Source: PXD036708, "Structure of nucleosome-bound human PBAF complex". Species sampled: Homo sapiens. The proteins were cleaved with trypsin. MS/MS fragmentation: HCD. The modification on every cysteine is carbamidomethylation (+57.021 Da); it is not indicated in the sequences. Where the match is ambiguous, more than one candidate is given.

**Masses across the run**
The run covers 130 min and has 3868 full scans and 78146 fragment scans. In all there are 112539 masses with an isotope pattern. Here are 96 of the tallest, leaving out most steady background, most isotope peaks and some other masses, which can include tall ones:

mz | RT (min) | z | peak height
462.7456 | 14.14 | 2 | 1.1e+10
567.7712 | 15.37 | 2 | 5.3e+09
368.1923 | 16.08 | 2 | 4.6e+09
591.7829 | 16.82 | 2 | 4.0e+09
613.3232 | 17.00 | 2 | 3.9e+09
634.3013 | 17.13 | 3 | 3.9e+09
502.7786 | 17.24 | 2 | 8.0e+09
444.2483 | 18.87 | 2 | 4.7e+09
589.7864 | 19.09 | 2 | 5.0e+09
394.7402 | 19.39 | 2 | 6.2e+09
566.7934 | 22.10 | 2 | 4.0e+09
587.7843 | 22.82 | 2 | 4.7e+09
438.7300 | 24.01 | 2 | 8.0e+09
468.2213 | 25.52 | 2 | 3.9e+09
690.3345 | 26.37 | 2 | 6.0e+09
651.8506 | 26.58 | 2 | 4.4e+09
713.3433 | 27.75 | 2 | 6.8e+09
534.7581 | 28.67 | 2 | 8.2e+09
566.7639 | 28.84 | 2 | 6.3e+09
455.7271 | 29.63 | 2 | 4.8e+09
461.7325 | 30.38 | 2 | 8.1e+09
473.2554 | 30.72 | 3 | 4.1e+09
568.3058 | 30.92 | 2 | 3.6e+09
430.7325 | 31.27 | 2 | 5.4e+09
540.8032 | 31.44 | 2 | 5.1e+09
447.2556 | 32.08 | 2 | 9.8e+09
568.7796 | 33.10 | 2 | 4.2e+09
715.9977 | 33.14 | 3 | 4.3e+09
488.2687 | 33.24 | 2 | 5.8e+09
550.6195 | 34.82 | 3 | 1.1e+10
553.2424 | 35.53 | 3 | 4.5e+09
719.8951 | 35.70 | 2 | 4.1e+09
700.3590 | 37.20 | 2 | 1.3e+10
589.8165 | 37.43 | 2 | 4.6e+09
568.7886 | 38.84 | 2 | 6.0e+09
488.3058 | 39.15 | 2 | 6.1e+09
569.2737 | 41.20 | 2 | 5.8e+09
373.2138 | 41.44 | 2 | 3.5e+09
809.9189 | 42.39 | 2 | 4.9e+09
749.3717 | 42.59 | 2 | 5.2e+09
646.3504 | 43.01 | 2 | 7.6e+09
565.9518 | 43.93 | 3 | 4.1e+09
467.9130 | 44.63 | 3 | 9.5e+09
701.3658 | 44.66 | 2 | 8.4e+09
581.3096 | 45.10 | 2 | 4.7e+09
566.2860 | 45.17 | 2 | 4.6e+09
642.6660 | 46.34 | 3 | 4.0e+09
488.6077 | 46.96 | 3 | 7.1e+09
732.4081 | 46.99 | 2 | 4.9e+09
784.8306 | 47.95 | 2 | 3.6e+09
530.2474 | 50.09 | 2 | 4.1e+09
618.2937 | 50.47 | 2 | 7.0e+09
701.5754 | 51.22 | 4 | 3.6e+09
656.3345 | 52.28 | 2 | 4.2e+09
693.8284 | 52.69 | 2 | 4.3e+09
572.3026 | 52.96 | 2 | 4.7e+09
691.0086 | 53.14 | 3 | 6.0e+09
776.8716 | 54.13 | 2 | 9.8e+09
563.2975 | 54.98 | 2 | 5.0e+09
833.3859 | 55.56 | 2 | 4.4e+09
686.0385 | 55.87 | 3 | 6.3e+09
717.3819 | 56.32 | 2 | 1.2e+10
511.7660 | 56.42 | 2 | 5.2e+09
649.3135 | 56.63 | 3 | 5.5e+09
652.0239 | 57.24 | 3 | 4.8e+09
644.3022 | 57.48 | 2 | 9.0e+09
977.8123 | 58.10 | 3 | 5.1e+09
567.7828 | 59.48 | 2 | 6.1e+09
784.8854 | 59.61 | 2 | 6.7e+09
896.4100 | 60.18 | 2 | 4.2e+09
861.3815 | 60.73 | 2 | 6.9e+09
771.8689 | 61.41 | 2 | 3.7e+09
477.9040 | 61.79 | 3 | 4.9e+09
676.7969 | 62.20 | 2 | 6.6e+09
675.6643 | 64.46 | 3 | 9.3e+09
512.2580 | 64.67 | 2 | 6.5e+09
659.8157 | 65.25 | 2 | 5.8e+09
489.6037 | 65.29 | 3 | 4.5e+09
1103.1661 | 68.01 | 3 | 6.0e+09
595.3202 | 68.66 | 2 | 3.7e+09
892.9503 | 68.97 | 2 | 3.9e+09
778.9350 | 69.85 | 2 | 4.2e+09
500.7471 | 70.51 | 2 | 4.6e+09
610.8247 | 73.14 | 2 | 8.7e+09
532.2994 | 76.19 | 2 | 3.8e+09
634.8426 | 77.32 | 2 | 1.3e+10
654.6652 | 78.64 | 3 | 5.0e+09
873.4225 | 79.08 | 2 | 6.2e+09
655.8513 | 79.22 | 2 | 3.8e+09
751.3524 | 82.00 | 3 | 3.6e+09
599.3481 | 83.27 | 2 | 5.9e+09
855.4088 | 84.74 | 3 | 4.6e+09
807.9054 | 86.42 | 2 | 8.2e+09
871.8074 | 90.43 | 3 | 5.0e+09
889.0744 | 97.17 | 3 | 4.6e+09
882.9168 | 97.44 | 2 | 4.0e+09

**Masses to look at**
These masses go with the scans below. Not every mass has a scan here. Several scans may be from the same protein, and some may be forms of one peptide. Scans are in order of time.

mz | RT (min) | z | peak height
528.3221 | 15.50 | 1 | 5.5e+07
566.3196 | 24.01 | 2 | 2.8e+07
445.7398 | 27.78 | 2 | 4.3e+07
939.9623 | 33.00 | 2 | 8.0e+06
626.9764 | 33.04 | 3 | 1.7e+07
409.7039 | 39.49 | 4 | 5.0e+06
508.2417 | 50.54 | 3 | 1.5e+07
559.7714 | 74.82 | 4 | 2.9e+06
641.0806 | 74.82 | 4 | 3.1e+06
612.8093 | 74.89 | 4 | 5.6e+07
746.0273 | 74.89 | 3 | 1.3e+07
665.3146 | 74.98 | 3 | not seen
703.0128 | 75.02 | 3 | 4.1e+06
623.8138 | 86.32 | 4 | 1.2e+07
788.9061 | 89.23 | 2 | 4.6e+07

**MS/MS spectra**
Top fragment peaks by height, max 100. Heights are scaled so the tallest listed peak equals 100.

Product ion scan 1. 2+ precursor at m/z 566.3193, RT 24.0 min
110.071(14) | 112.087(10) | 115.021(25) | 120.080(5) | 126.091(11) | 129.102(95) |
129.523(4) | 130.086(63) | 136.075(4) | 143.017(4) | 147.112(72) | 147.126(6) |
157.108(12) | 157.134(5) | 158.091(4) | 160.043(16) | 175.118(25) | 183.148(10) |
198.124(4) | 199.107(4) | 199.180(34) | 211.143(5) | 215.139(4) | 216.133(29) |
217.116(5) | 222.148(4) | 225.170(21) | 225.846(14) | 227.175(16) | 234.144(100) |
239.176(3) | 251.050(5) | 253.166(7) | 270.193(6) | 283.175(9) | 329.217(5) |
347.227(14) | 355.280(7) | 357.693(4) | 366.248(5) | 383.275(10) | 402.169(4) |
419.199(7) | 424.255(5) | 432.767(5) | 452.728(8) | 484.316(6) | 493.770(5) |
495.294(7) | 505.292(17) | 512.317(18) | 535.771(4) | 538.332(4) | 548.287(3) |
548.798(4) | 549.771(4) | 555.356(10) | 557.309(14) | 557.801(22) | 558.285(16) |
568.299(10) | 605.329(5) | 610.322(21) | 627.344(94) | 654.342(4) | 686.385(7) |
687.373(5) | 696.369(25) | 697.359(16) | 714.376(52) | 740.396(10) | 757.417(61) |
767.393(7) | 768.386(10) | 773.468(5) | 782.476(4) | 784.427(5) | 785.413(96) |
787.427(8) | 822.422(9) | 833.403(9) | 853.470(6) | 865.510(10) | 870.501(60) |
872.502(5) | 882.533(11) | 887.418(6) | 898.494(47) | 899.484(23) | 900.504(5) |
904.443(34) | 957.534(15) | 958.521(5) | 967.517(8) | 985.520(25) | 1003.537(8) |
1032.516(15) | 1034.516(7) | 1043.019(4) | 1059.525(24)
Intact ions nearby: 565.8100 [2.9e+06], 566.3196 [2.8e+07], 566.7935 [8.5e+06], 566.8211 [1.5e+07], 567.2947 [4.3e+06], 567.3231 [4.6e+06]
Possible sequences:
1) RLLEDSALSK (prob. 0.99)
Matched peaks: immonium R-NH3 at 112.087 | y1-H2O at 129.102 | y1-NH3 at 130.086 | y1 at 147.112 | internal-LL-CO at 199.180 | y2-H2O at 216.133 | y2-NH3 at 217.116 | internal-LL at 227.175 | y2 at 234.144 | b2-NH3 at 253.166 | b2 at 270.193 | y3-H2O at 329.217 | y3 at 347.227 | a3 at 355.280 | b6²⁺ at 357.693 | b3-NH3 at 366.248 | b3 at 383.275 | b4-NH3 at 495.294 | y5 at 505.292 | b4 at 512.317 | precursor-H2O²⁺ at 557.309 | precursor-NH3²⁺ at 557.801 | b5-NH3 at 610.322 | b5 at 627.344 | a6 at 686.385 | b6-H2O at 696.369 | b6 at 714.376 | a7 at 757.417 | b7-NH3 at 768.386 | b7 at 785.413 | a8 at 870.501 | b8 at 898.494 | a9 at 957.534 | b9-H2O at 967.517 | b9 at 985.520

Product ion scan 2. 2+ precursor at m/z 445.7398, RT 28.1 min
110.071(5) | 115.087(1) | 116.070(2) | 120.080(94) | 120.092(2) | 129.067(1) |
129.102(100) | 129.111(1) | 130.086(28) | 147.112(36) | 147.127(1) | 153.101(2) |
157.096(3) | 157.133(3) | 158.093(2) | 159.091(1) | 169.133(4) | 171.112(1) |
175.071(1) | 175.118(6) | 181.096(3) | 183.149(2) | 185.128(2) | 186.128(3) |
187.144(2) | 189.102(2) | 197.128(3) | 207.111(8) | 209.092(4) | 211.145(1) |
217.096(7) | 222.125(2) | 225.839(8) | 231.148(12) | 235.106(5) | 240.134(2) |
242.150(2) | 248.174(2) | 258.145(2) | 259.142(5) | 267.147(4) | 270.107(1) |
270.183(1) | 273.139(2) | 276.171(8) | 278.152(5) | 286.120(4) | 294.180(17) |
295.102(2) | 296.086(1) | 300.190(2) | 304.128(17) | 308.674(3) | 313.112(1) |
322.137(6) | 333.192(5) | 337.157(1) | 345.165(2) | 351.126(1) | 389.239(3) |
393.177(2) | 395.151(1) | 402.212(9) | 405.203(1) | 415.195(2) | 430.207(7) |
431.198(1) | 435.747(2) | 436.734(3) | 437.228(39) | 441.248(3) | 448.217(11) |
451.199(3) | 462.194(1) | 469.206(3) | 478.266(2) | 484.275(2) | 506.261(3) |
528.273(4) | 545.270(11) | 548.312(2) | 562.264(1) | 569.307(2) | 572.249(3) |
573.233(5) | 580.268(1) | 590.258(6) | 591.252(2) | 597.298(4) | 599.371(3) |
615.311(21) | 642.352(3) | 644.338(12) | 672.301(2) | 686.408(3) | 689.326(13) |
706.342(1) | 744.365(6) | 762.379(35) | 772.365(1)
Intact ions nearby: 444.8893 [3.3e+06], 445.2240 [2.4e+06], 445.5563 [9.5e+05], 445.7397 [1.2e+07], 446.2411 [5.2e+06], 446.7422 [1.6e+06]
Possible sequences:
1) KFSSFFK (prob. 0.99)
Matched peaks: immonium F at 120.080 | y1-H2O at 129.102 | y1-NH3 at 130.086 | y1 at 147.112 | internal-SS at 175.071 | internal-FS-CO at 207.111 | internal-FS-H2O at 217.096 | internal-FS at 235.106 | a2 at 248.174 | b2-NH3 at 259.142 | b2 at 276.171 | y2 at 294.180 | internal-FSS-H2O at 304.128 | internal-FSS at 322.137 | precursor-H2O²⁺ at 436.734 | precursor-NH3²⁺ at 437.228 | y3 at 441.248 | internal-FSSF at 469.206 | a5 at 569.307 | b5-NH3 at 580.268 | b5 at 597.298 | y5 at 615.311 | b6 at 744.365 | y6 at 762.379

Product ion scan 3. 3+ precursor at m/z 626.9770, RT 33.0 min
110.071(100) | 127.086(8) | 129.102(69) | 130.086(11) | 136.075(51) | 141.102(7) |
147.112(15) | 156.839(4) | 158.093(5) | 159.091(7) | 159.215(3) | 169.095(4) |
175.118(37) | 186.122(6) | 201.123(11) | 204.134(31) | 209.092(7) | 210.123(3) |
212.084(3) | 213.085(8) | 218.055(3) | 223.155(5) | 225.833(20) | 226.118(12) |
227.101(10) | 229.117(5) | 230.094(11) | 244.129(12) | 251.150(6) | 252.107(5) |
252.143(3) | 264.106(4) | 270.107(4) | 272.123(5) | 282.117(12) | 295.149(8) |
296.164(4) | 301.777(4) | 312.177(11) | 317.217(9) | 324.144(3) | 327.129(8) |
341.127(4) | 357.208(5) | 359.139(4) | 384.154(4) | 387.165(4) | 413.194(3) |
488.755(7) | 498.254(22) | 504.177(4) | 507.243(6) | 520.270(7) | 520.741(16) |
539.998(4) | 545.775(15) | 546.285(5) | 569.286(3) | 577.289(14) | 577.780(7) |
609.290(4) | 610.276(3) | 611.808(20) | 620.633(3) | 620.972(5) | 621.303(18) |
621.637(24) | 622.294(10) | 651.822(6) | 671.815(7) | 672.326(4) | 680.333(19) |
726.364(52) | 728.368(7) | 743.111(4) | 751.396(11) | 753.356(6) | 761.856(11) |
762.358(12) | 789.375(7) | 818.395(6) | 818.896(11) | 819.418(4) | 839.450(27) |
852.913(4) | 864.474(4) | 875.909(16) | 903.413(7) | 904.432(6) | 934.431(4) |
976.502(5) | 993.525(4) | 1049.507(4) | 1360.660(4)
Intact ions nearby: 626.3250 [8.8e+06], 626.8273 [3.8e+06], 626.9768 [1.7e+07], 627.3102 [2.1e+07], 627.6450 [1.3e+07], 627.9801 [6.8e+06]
Possible sequences:
1) KDLYGPDNHLVEWHR (prob. 0.99)
Matched peaks: immonium H at 110.071 | immonium Y at 136.075 | y1-NH3 at 158.093 | immonium W at 159.091 | y1 at 175.118 | internal-DL-CO at 201.123 | internal-PD at 213.085 | internal-HL-CO at 223.155 | b2-H2O at 226.118 | b2-NH3 at 227.101 | internal-DL at 229.117 | b2 at 244.129 | internal-HL at 251.150 | internal-NH at 252.107 | internal-GPD at 270.107 | y2-NH3 at 295.149 | y2 at 312.177 | internal-WH at 324.144 | internal-PDN at 327.129 | b3 at 357.208 | y7²⁺ at 488.755 | y3 at 498.254 | b4 at 520.270 | b9²⁺ at 520.741 | y8²⁺ at 545.775 | b5 at 577.289 | y4-H2O at 609.290 | y4-NH3 at 610.276 | precursor-H2O³⁺ at 620.972 | precursor-NH3³⁺ at 621.303 | precursor-NH3³⁺ 13C at 621.637 | y10²⁺ at 651.822 | y11-NH3²⁺ at 671.815 | y11²⁺ at 680.333 | y5 at 726.364 | y12-NH3²⁺ at 753.356 | y12²⁺ at 761.856 | y12²⁺ 13C at 762.358 | b7 at 789.375 | y13²⁺ at 818.395 | y13²⁺ 13C at 818.896 | y6 at 839.450 | b14²⁺ at 852.913 | y14²⁺ at 875.909 | b8 at 903.413 | y7 at 976.502

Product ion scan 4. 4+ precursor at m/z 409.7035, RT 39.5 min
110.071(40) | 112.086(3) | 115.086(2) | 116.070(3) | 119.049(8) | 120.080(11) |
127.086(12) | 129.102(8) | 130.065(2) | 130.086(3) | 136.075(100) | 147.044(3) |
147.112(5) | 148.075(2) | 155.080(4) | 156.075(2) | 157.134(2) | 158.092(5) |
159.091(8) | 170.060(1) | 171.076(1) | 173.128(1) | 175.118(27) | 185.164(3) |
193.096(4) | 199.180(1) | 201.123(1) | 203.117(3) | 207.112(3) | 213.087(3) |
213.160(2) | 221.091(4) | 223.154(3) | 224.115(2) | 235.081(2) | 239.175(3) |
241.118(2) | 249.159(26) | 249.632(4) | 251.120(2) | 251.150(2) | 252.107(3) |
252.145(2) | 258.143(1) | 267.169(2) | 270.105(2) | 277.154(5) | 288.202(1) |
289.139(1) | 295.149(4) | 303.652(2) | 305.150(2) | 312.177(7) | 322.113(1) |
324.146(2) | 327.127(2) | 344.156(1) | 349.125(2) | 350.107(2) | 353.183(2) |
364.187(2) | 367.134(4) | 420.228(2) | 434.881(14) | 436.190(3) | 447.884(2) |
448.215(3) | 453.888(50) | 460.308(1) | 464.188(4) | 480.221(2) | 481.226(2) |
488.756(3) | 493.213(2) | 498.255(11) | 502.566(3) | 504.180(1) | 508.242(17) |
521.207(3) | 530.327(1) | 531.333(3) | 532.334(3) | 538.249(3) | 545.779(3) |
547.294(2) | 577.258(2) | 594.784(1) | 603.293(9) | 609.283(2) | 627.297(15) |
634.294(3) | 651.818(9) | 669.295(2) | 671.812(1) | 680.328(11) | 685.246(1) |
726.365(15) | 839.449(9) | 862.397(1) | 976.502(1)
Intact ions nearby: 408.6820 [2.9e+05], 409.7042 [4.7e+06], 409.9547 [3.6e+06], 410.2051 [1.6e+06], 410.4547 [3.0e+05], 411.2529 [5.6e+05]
Relative to scan 3, this peptide measures about 243.12 Da lighter. Shared peaks include scan 3's y3, y5, y6, y7, y7²⁺, y8²⁺, y10²⁺ and y11²⁺. Shifted by that mass: scan 3's b4 to 277.154 (b2 here).
Possible sequences:
1) LYGPDNHLVEWHR (prob. 0.99)
Matched peaks: immonium H at 110.071 | immonium R-NH3 at 112.086 | internal-GP-CO at 127.086 | immonium Y at 136.075 | internal-GP at 155.080 | y1-NH3 at 158.092 | immonium W at 159.091 | y1 at 175.118 | internal-LV-CO at 185.164 | internal-YG-CO at 193.096 | internal-PD at 213.087 | internal-LV at 213.160 | internal-YG at 221.091 | internal-HL-CO at 223.154 | internal-NH-CO at 224.115 | y3-NH3²⁺ at 241.118 | a2 at 249.159 | y3²⁺ at 249.632 | internal-HL at 251.150 | internal-NH at 252.107 | internal-GPD at 270.105 | b2 at 277.154 | y2-NH3 at 295.149 | y4-H2O²⁺ at 305.150 | y2 at 312.177 | internal-WH at 324.146 | internal-PDN at 327.127 | y8³⁺ at 364.187 | internal-DNH at 367.134 | y6²⁺ at 420.228 | y10³⁺ at 434.881 | y11³⁺ at 453.888 | internal-PDNH at 464.188 | internal-DNHL at 480.221 | y3-NH3 at 481.226 | y7²⁺ at 488.756 | y3 at 498.255 | y12³⁺ at 508.242 | y8²⁺ at 545.779 | y9-NH3²⁺ at 594.784 | y9²⁺ at 603.293 | y4-H2O at 609.283 | y4 at 627.297 | y10²⁺ at 651.818 | y11-NH3²⁺ at 671.812 | y11²⁺ at 680.328 | y5 at 726.365 | y6 at 839.449 | y7 at 976.502

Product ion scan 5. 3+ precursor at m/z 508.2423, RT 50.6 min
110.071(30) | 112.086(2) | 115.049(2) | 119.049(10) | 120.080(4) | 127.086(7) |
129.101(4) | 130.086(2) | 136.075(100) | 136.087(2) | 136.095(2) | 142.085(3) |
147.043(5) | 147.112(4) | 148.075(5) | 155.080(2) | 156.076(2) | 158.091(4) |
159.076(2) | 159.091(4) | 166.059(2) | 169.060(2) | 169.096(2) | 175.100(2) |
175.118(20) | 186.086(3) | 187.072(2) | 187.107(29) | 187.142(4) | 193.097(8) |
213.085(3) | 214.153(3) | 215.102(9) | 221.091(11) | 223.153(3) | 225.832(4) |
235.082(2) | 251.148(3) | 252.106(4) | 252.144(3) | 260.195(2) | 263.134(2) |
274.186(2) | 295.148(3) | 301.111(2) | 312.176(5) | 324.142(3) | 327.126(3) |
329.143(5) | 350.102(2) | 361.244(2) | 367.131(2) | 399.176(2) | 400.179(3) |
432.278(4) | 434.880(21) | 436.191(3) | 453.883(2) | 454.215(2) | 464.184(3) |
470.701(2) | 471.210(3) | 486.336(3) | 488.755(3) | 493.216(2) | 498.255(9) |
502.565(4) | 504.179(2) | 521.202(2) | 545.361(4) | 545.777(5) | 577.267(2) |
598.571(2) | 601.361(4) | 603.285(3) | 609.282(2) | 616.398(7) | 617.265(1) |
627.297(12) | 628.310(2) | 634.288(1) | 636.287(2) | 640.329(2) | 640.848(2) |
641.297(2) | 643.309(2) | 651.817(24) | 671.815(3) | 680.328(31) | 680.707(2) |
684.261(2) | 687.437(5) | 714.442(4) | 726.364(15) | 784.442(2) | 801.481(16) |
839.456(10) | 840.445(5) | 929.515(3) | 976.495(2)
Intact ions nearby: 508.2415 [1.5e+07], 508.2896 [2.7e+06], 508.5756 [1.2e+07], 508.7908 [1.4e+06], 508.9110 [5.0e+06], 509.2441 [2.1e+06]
Compared with scan 4, this peptide measures about 113.08 Da lighter. Shared peaks include scan 4's y5, y6, y7²⁺, y8²⁺, y9²⁺, y10²⁺, y10³⁺ and y11²⁺.
Possible sequences:
1) YGPDNHLVEWHR (prob. 0.99)
Matched peaks: immonium H at 110.071 | immonium R-NH3 at 112.086 | internal-GP-CO at 127.086 | immonium Y at 136.075 | internal-GP at 155.080 | y1-NH3 at 158.091 | immonium W at 159.091 | y1 at 175.118 | a2 at 193.097 | internal-PD at 213.085 | b2 at 221.091 | internal-HL-CO at 223.153 | internal-HL at 251.148 | internal-NH at 252.106 | y2-NH3 at 295.148 | y2 at 312.176 | internal-WH at 324.142 | internal-PDN at 327.126 | internal-DNH at 367.131 | b7²⁺ at 399.176 | y10³⁺ at 434.880 | internal-PDNH at 464.184 | y7²⁺ at 488.755 | y3 at 498.255 | precursor-NH3³⁺ at 502.565 | y8²⁺ at 545.777 | internal-PDNHL at 577.267 | y9²⁺ at 603.285 | y4-H2O at 609.282 | y4 at 627.297 | y10-NH3²⁺ at 643.309 | y10²⁺ at 651.817 | y11-NH3²⁺ at 671.815 | y11²⁺ at 680.328 | y5 at 726.364 | y6 at 839.456

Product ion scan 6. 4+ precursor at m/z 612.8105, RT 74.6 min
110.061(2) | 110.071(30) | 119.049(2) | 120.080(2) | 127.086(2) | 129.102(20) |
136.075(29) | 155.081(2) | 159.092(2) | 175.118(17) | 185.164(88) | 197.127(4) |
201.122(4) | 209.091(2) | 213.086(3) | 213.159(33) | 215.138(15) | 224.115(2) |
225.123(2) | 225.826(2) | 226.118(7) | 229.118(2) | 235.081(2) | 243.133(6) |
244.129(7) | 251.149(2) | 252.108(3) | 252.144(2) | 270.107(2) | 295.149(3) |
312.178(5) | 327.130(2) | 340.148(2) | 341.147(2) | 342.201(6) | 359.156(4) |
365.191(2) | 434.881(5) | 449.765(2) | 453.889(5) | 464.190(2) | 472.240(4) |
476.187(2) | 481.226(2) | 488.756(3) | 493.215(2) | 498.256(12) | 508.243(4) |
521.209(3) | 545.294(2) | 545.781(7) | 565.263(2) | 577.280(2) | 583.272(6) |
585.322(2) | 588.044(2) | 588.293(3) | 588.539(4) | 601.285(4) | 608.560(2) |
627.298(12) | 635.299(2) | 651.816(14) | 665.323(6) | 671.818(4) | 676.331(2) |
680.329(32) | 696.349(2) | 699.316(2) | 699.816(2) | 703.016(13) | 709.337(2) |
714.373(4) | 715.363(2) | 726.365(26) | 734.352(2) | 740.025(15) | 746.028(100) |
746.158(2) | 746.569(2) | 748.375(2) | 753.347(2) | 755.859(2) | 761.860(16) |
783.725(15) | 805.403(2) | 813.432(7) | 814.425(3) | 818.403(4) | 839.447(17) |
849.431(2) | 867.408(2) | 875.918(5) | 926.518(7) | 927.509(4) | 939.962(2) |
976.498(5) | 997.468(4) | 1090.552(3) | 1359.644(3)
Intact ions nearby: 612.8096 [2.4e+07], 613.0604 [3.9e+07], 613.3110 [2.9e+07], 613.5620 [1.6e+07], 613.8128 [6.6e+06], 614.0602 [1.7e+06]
Relative to scan 3, this peptide measures about 569.30 Da heavier. The peaks in common include scan 3's y7, y7²⁺, y8²⁺, y10²⁺, y11²⁺, y12²⁺, y13²⁺ and y14²⁺. Shifted by that mass: that scan's b2 to 813.432 (b7 here), b3 to 926.518 (b8 here).
Possible sequences:
1) VIELDKDLYGPDNHLVEWHR (prob. 0.99)
Matched peaks: immonium H at 110.071 | internal-GP-CO at 127.086 | immonium Y at 136.075 | internal-GP at 155.081 | immonium W at 159.092 | y1 at 175.118 | a2 at 185.164 | internal-LD-CO at 201.122 | internal-PD at 213.086 | b2 at 213.159 | internal-IE-CO at 215.138 | internal-NH-CO at 224.115 | internal-IE-H2O at 225.123 | internal-LD at 229.118 | internal-IE at 243.133 | internal-DK at 244.129 | internal-HL at 251.149 | internal-NH at 252.108 | internal-GPD at 270.107 | y2-NH3 at 295.149 | y2 at 312.178 | internal-PDN at 327.130 | b3 at 342.201 | internal-DKD at 359.156 | internal-NHL at 365.191 | y10³⁺ at 434.881 | y11³⁺ at 453.889 | internal-PDNH at 464.190 | internal-LDKD at 472.240 | y3-NH3 at 481.226 | y7²⁺ at 488.756 | y3 at 498.256 | y12³⁺ at 508.243 | b9²⁺ at 545.294 | y8²⁺ at 545.781 | y19⁴⁺ at 588.044 | y19⁴⁺ 13C at 588.293 | y19⁴⁺ 13C2 at 588.539 | precursor-NH3⁴⁺ at 608.560 | y4 at 627.298 | y10²⁺ at 651.816 | y16³⁺ at 665.323 | y11-NH3²⁺ at 671.818 | y11²⁺ at 680.329 | y17³⁺ at 703.016 | y5-NH3 at 709.337 | y5 at 726.365 | y18³⁺ at 746.028 | y12-NH3²⁺ at 753.347 | y12²⁺ at 761.860 | y19³⁺ at 783.725 | b7 at 813.432 | y13²⁺ at 818.403 | y6 at 839.447 | y14-NH3²⁺ at 867.408 | y14²⁺ at 875.918 | b8 at 926.518 | y15²⁺ at 939.962 | y7 at 976.498 | y16²⁺ at 997.468 | y8 at 1090.552 | y11 at 1359.644

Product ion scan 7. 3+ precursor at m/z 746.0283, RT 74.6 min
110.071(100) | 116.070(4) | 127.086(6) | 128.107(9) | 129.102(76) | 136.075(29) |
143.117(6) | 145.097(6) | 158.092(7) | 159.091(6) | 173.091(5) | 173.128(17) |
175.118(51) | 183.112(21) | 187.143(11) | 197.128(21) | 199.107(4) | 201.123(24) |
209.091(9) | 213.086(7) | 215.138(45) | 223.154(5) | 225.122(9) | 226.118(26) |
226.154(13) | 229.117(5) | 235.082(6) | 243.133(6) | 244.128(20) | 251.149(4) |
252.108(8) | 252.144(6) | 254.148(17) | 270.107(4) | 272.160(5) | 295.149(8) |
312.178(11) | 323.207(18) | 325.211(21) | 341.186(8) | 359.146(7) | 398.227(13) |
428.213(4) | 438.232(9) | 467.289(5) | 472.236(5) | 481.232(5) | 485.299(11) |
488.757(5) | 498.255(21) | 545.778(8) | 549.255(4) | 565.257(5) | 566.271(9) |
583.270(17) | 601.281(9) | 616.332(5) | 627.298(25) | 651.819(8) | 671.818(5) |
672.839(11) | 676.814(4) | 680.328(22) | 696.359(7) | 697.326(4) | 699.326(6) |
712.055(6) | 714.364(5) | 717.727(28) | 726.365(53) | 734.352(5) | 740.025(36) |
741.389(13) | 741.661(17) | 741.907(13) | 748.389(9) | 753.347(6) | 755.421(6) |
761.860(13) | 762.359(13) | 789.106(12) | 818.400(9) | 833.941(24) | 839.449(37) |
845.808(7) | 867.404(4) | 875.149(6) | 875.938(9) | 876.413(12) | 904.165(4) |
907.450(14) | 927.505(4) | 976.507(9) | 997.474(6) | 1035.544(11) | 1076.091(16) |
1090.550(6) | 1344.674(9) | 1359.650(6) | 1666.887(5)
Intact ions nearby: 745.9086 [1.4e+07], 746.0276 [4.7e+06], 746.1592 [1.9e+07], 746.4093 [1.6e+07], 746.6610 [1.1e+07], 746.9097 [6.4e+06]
Compared with scan 6, this peptide measures about 212.15 Da lighter. The two peak together, so the shorter may have broken off the longer in the ion source. Recurring here: that scan's y8, y8²⁺, y10²⁺, y11, y11²⁺, y12²⁺, y13²⁺ and y16²⁺. Shifted by that mass: scan 6's b7 to 601.281 (b5 here), b8 to 714.364 (b6 here).
Possible sequences:
1) ELDKDLYGPDNHLVEWHR (prob. 0.99)
Matched peaks: immonium H at 110.071 | immonium Y at 136.075 | y1-NH3 at 158.092 | immonium W at 159.091 | y1 at 175.118 | internal-LD-CO at 201.123 | internal-PD at 213.086 | a2 at 215.138 | internal-HL-CO at 223.154 | b2-H2O at 225.122 | internal-LD at 229.117 | b2 at 243.133 | internal-DK at 244.128 | internal-HL at 251.149 | internal-NH at 252.108 | internal-GPD at 270.107 | y2-NH3 at 295.149 | y2 at 312.178 | internal-LDKD at 472.236 | y3-NH3 at 481.232 | y7²⁺ at 488.757 | y3 at 498.255 | y8²⁺ at 545.778 | b10-NH3²⁺ at 565.257 | b5-H2O at 583.270 | b5 at 601.281 | y4 at 627.298 | y10²⁺ at 651.819 | y11-NH3²⁺ at 671.818 | y11²⁺ at 680.328 | b6-H2O at 696.359 | b6 at 714.364 | y5 at 726.365 | precursor-H2O³⁺ at 740.025 | y12-NH3²⁺ at 753.347 | y12²⁺ at 761.860 | y12²⁺ 13C at 762.359 | y13²⁺ at 818.400 | y6 at 839.449 | y14-NH3²⁺ at 867.404 | y7 at 976.507 | y16²⁺ at 997.474 | y8 at 1090.550 | y11 at 1359.650

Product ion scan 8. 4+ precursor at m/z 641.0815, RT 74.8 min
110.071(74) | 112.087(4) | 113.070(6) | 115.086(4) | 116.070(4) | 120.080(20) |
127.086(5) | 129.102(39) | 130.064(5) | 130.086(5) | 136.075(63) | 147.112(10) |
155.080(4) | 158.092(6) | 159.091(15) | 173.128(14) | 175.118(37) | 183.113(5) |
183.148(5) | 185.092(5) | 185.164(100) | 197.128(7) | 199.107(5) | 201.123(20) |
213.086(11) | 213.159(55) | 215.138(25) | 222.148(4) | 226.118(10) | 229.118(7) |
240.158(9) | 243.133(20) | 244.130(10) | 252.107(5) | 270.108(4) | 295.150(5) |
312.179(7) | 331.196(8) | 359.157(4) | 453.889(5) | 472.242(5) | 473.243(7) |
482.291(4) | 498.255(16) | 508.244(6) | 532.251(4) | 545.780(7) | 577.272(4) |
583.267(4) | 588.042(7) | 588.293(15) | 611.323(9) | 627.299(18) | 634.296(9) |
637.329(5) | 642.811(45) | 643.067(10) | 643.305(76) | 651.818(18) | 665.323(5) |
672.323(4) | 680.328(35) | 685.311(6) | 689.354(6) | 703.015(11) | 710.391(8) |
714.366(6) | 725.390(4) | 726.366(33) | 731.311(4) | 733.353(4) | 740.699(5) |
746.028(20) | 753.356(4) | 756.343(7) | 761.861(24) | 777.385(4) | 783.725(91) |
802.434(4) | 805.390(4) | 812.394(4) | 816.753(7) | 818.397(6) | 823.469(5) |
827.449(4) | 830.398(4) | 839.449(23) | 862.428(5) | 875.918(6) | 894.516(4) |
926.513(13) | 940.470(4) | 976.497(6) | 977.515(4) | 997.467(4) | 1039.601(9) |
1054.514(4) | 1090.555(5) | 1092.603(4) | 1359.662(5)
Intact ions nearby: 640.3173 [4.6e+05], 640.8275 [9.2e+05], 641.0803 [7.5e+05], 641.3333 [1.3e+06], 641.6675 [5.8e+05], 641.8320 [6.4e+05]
Against scan 6, the neutral mass is about 113.08 Da heavier. The peaks in common include that scan's y13²⁺, y14²⁺, y16²⁺, y16³⁺, y17³⁺, y18³⁺, y19³⁺ and y19⁴⁺. Shifted by that mass: scan 6's b7 to 926.513 (b8 here), b8 to 1039.601 (b9 here).
Possible sequences:
1) LVIELDKDLYGPDNHLVEWHR (prob. 0.99)
Matched peaks: immonium H at 110.071 | immonium R-NH3 at 112.087 | internal-GP-CO at 127.086 | immonium Y at 136.075 | internal-GP at 155.080 | y1-NH3 at 158.092 | immonium W at 159.091 | y1 at 175.118 | internal-PD-CO at 185.092 | a2 at 185.164 | internal-LD-CO at 201.123 | internal-PD at 213.086 | b2 at 213.159 | internal-IE-CO at 215.138 | internal-LD at 229.118 | internal-IE at 243.133 | internal-DK at 244.130 | internal-NH at 252.107 | internal-GPD at 270.108 | y2-NH3 at 295.150 | y2 at 312.179 | internal-DKD at 359.157 | y11³⁺ at 453.889 | internal-LDKD at 472.242 | y3 at 498.255 | y12³⁺ at 508.244 | y8²⁺ at 545.780 | internal-PDNHL at 577.272 | y19⁴⁺ at 588.042 | y19⁴⁺ 13C at 588.293 | y4 at 627.299 | y10-H2O²⁺ at 642.811 | y10-NH3²⁺ at 643.305 | y10²⁺ at 651.818 | y16³⁺ at 665.323 | y11²⁺ at 680.328 | y17³⁺ at 703.015 | y5 at 726.366 | y18³⁺ at 746.028 | y12-NH3²⁺ at 753.356 | y12²⁺ at 761.861 | y19³⁺ at 783.725 | y20³⁺ at 816.753 | y13²⁺ at 818.397 | y6 at 839.449 | y14²⁺ at 875.918 | b8 at 926.513 | y16²⁺ at 997.467 | b9 at 1039.601 | y8 at 1090.555 | y11 at 1359.662

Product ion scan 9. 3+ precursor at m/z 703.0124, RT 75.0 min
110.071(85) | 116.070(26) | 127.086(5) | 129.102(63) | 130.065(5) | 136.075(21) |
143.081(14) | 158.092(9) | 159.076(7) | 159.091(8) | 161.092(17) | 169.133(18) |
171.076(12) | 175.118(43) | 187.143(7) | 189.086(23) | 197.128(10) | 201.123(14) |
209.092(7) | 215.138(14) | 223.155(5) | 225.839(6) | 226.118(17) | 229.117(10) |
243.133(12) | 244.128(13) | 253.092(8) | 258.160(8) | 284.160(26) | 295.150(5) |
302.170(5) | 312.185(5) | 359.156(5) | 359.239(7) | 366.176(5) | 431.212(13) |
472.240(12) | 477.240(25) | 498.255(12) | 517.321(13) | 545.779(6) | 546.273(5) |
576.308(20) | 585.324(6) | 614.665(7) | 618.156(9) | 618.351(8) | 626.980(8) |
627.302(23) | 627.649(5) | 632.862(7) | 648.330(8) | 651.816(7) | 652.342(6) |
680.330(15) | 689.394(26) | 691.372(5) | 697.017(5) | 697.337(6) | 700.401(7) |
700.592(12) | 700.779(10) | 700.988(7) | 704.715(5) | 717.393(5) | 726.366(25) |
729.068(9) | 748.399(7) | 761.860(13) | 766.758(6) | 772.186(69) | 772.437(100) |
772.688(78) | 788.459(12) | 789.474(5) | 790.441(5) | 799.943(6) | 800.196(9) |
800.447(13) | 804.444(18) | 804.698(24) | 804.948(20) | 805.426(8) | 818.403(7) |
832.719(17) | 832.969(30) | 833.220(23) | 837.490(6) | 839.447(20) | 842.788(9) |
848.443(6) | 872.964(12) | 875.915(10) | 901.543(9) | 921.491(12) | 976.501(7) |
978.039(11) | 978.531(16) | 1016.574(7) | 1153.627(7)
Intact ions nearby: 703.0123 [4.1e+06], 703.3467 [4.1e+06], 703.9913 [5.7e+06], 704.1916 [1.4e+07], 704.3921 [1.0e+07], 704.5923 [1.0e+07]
Relative to scan 7, the neutral mass is about 129.05 Da lighter. The peaks in common include that scan's y5, y6, y7, y8²⁺, y10²⁺, y11²⁺, y12²⁺ and y13²⁺. Shifted by that mass: scan 7's b5 to 472.240 (b4 here), b6 to 585.324 (b5 here).
Possible sequences:
1) LDKDLYGPDNHLVEWHR (prob. 0.99)
Matched peaks: immonium H at 110.071 | immonium Y at 136.075 | y1-NH3 at 158.092 | immonium W at 159.091 | y1 at 175.118 | a2 at 201.123 | b2 at 229.117 | b5-H2O²⁺ at 284.160 | y2-NH3 at 295.150 | internal-DKD at 359.156 | b4 at 472.240 | y3 at 498.255 | y8²⁺ at 545.779 | b5 at 585.324 | y15³⁺ at 626.980 | y4 at 627.302 | y10²⁺ at 651.816 | y11²⁺ at 680.330 | precursor-H2O³⁺ at 697.017 | precursor-NH3³⁺ at 697.337 | y5 at 726.366 | y12²⁺ at 761.860 | y13²⁺ at 818.403 | y6 at 839.447 | y14²⁺ at 875.915 | y7 at 976.501

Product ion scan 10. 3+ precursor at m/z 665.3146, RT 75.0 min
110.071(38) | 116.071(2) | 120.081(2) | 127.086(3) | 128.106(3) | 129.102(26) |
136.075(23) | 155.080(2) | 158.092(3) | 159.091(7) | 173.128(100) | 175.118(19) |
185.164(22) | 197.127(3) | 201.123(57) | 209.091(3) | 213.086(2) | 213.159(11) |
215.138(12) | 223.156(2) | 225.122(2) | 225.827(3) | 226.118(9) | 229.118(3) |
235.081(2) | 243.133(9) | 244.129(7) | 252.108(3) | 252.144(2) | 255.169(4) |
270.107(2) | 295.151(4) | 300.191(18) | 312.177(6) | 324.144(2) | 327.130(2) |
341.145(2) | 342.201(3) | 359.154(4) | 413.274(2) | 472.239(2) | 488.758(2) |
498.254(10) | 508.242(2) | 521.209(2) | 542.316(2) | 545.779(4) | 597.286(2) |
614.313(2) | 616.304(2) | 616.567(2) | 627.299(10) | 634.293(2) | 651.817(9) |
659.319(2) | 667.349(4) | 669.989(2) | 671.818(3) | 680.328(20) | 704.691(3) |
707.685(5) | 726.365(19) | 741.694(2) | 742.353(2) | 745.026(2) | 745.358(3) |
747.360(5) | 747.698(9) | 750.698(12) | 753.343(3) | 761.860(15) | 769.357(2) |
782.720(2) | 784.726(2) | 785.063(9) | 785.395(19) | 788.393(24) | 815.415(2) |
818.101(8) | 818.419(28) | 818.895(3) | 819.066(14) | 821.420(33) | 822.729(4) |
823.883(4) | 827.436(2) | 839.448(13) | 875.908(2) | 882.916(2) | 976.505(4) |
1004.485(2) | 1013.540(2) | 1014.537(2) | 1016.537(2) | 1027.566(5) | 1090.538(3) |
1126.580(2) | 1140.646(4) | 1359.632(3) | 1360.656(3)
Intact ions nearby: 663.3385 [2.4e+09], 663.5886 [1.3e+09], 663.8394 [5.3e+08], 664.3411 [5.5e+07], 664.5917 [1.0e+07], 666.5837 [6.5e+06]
Relative to scan 9, this peptide measures about 113.09 Da lighter. Shared peaks include that scan's y5, y6, y7, y8²⁺, y10²⁺, y11²⁺, y12²⁺ and y14²⁺. Moved by the same mass: scan 9's b4 to 359.154 (b3 here), b5 to 472.239 (b4 here).
Possible sequences:
1) DKDLYGPDNHLVEWHR (prob. 0.90)
Matched peaks: immonium H at 110.071 | immonium Y at 136.075 | y1-NH3 at 158.092 | immonium W at 159.091 | y1 at 175.118 | b2-H2O at 226.118 | b2 at 244.129 | internal-GPD at 270.107 | y2-NH3 at 295.151 | y2 at 312.177 | internal-PDN at 327.130 | b3-H2O at 341.145 | internal-LVE at 342.201 | b3 at 359.154 | b4 at 472.239 | y7²⁺ at 488.758 | y3 at 498.254 | y8²⁺ at 545.779 | y4 at 627.299 | y10²⁺ at 651.817 | precursor-H2O³⁺ at 659.319 | y11-NH3²⁺ at 671.818 | y11²⁺ at 680.328 | y5 at 726.365 | y12-NH3²⁺ at 753.343 | y12²⁺ at 761.860 | y6 at 839.448 | y14²⁺ at 875.908 | y7 at 976.505 | y8 at 1090.538

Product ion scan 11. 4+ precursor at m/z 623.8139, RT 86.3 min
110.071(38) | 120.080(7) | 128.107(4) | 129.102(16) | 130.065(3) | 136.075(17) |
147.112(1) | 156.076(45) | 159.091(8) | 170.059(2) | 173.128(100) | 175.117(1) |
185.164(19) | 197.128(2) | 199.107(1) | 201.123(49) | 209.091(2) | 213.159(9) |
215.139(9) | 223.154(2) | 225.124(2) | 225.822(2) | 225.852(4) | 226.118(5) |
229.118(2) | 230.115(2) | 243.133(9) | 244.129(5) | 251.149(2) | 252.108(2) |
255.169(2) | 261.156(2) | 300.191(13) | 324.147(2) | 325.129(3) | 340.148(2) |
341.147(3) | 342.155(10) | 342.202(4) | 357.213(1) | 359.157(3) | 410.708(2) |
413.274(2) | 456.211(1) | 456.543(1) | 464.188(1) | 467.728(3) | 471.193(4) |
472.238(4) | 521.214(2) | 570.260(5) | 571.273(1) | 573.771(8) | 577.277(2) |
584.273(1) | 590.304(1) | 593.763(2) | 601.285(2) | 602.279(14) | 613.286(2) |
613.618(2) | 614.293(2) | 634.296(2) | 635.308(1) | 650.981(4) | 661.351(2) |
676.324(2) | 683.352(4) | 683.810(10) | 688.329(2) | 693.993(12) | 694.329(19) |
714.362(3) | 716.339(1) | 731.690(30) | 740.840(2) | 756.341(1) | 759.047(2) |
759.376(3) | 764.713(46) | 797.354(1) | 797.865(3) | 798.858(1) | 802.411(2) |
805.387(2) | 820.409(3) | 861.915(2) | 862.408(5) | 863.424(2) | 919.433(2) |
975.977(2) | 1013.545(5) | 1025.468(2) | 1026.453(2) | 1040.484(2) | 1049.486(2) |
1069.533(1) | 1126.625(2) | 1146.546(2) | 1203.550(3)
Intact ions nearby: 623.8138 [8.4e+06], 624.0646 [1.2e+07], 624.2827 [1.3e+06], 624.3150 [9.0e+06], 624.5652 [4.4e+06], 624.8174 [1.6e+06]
Possible sequences:
1) SLVIELDKDLYGPDNHLVEWH (prob. 0.99)
Matched peaks: immonium H at 110.071 | immonium Y at 136.075 | y1 at 156.076 | immonium W at 159.091 | a2 at 173.128 | internal-LV-CO at 185.164 | b2 at 201.123 | internal-LV at 213.159 | internal-IE-CO at 215.139 | internal-HL-CO at 223.154 | internal-IE-H2O at 225.124 | internal-LD at 229.118 | internal-IE at 243.133 | internal-DK at 244.129 | internal-HL at 251.149 | internal-NH at 252.108 | b3 at 300.191 | y2-H2O at 324.147 | y2 at 342.155 | internal-VIE at 342.202 | internal-LDK at 357.213 | internal-DKD at 359.157 | y6²⁺ at 410.708 | b4 at 413.274 | y11³⁺ at 456.211 | y11³⁺ 13C at 456.543 | internal-PDNH at 464.188 | y7²⁺ at 467.728 | y3 at 471.193 | internal-LDKD at 472.238 | y4 at 570.260 | y9²⁺ at 573.771 | y10-NH3²⁺ at 593.763 | y10²⁺ at 602.279 | y15³⁺ at 613.286 | y15³⁺ 13C at 613.618 | y16³⁺ at 650.981 | y5 at 683.352 | y11²⁺ at 683.810 | y17³⁺ at 693.993 | y17³⁺ 13C at 694.329 | y18³⁺ at 731.690 | y19³⁺ at 764.713 | y13²⁺ at 797.865 | y20³⁺ at 802.411 | y6 at 820.409 | y14²⁺ at 861.915 | y15²⁺ at 919.433 | y16²⁺ at 975.977 | b9 at 1013.545 | y17²⁺ at 1040.484 | y8 at 1049.486 | b10 at 1126.625 | y10 at 1203.550

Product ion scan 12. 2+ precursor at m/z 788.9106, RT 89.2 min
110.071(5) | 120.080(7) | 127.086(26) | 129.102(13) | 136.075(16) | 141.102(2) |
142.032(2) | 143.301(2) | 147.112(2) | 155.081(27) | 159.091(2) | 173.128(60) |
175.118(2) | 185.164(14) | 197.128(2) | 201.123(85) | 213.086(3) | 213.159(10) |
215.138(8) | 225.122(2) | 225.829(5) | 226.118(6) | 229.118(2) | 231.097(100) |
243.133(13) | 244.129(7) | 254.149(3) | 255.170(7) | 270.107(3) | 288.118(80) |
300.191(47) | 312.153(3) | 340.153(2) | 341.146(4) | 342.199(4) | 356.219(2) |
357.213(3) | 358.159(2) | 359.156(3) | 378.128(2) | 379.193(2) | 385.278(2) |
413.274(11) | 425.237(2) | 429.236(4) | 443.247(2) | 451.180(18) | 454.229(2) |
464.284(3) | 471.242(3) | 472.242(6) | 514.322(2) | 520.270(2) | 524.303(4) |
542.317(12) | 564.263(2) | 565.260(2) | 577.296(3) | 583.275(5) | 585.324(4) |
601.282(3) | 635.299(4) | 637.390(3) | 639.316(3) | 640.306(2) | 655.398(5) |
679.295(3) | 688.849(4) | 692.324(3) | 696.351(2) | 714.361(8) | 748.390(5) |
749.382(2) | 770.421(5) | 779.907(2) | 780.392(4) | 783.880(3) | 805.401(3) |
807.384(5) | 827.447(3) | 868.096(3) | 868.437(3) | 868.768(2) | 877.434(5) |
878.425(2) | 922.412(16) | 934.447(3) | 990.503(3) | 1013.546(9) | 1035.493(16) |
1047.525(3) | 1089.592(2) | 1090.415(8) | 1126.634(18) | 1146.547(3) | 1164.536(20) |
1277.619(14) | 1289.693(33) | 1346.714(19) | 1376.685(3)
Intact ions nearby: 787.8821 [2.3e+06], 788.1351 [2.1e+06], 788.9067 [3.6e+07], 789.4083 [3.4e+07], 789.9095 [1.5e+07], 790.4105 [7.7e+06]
Against scan 11, the neutral mass is about 915.42 Da lighter. Shared peaks include that scan's b2, b3, b4, b9 and b10.
Possible sequences:
1) SLVIELDKDLYGPD (prob. 0.90)
Matched peaks: internal-GP-CO at 127.086 | immonium Y at 136.075 | internal-GP at 155.081 | a2 at 173.128 | internal-LV-CO at 185.164 | b2 at 201.123 | y2-H2O at 213.086 | internal-LV at 213.159 | internal-IE-CO at 215.138 | internal-IE-H2O at 225.122 | internal-LD at 229.118 | y2 at 231.097 | internal-IE at 243.133 | internal-DK at 244.129 | y3-H2O at 270.107 | y3 at 288.118 | b3 at 300.191 | internal-VIE at 342.199 | internal-IEL at 356.219 | internal-LDK at 357.213 | internal-ELD at 358.159 | internal-DKD at 359.156 | a4 at 385.278 | b4 at 413.274 | y4 at 451.180 | internal-IELD at 471.242 | internal-LDKD at 472.242 | a5 at 514.322 | b5-H2O at 524.303 | b5 at 542.317 | y5 at 564.263 | b6-H2O at 637.390 | y11²⁺ at 639.316 | b6 at 655.398 | y6 at 679.295 | y12²⁺ at 688.849 | b7 at 770.421 | precursor-H2O²⁺ at 779.907 | precursor-NH3²⁺ at 780.392 | y7 at 807.384 | y8 at 922.412 | b9 at 1013.546 | y9 at 1035.493 | b10 at 1126.634 | y10 at 1164.536 | y11 at 1277.619 | b11 at 1289.693 | b12 at 1346.714 | y12 at 1376.685

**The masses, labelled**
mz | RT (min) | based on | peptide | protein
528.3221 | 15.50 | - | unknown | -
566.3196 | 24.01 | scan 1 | RLLEDSALSK | SMARCD1
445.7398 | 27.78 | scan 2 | KFSSFFK | SMARCD1 (or a close relative)
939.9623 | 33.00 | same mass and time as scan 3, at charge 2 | KDLYGPDNHLVEWHR | SMARCD1 (or a close relative)
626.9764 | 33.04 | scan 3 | KDLYGPDNHLVEWHR | SMARCD1 (or a close relative)
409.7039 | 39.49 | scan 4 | LYGPDNHLVEWHR | SMARCD1 (or a close relative)
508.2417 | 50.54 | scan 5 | YGPDNHLVEWHR | SMARCD1 (or a close relative)
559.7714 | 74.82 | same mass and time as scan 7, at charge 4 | ELDKDLYGPDNHLVEWHR | SMARCD1 (or a close relative)
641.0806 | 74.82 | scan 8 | LVIELDKDLYGPDNHLVEWHR | SMARCD1 (or a close relative)
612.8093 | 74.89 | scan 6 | VIELDKDLYGPDNHLVEWHR | SMARCD1 (or a close relative)
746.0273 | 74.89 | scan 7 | ELDKDLYGPDNHLVEWHR | SMARCD1 (or a close relative)
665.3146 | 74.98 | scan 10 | DKDLYGPDNHLVEWHR | SMARCD1 (or a close relative)
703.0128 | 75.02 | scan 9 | LDKDLYGPDNHLVEWHR | SMARCD1 (or a close relative)
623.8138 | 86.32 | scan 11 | SLVIELDKDLYGPDNHLVEWH | SMARCD1 (or a close relative)
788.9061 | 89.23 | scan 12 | SLVIELDKDLYGPD | SMARCD1 (or a close relative)

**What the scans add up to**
- Scans 1, 2, 3, 4, 5, 6, 7, 8, 9, 10, 11 and 12: 12 peptides of SWI/SNF-related matrix-associated actin-dependent regulator of chromatin subfamily D member 1 (SMARCD1, Q96GM5). These scans cover residues 214-223 and 232-260 of its 515 residues. 11 of the peptides could also come from a close relative.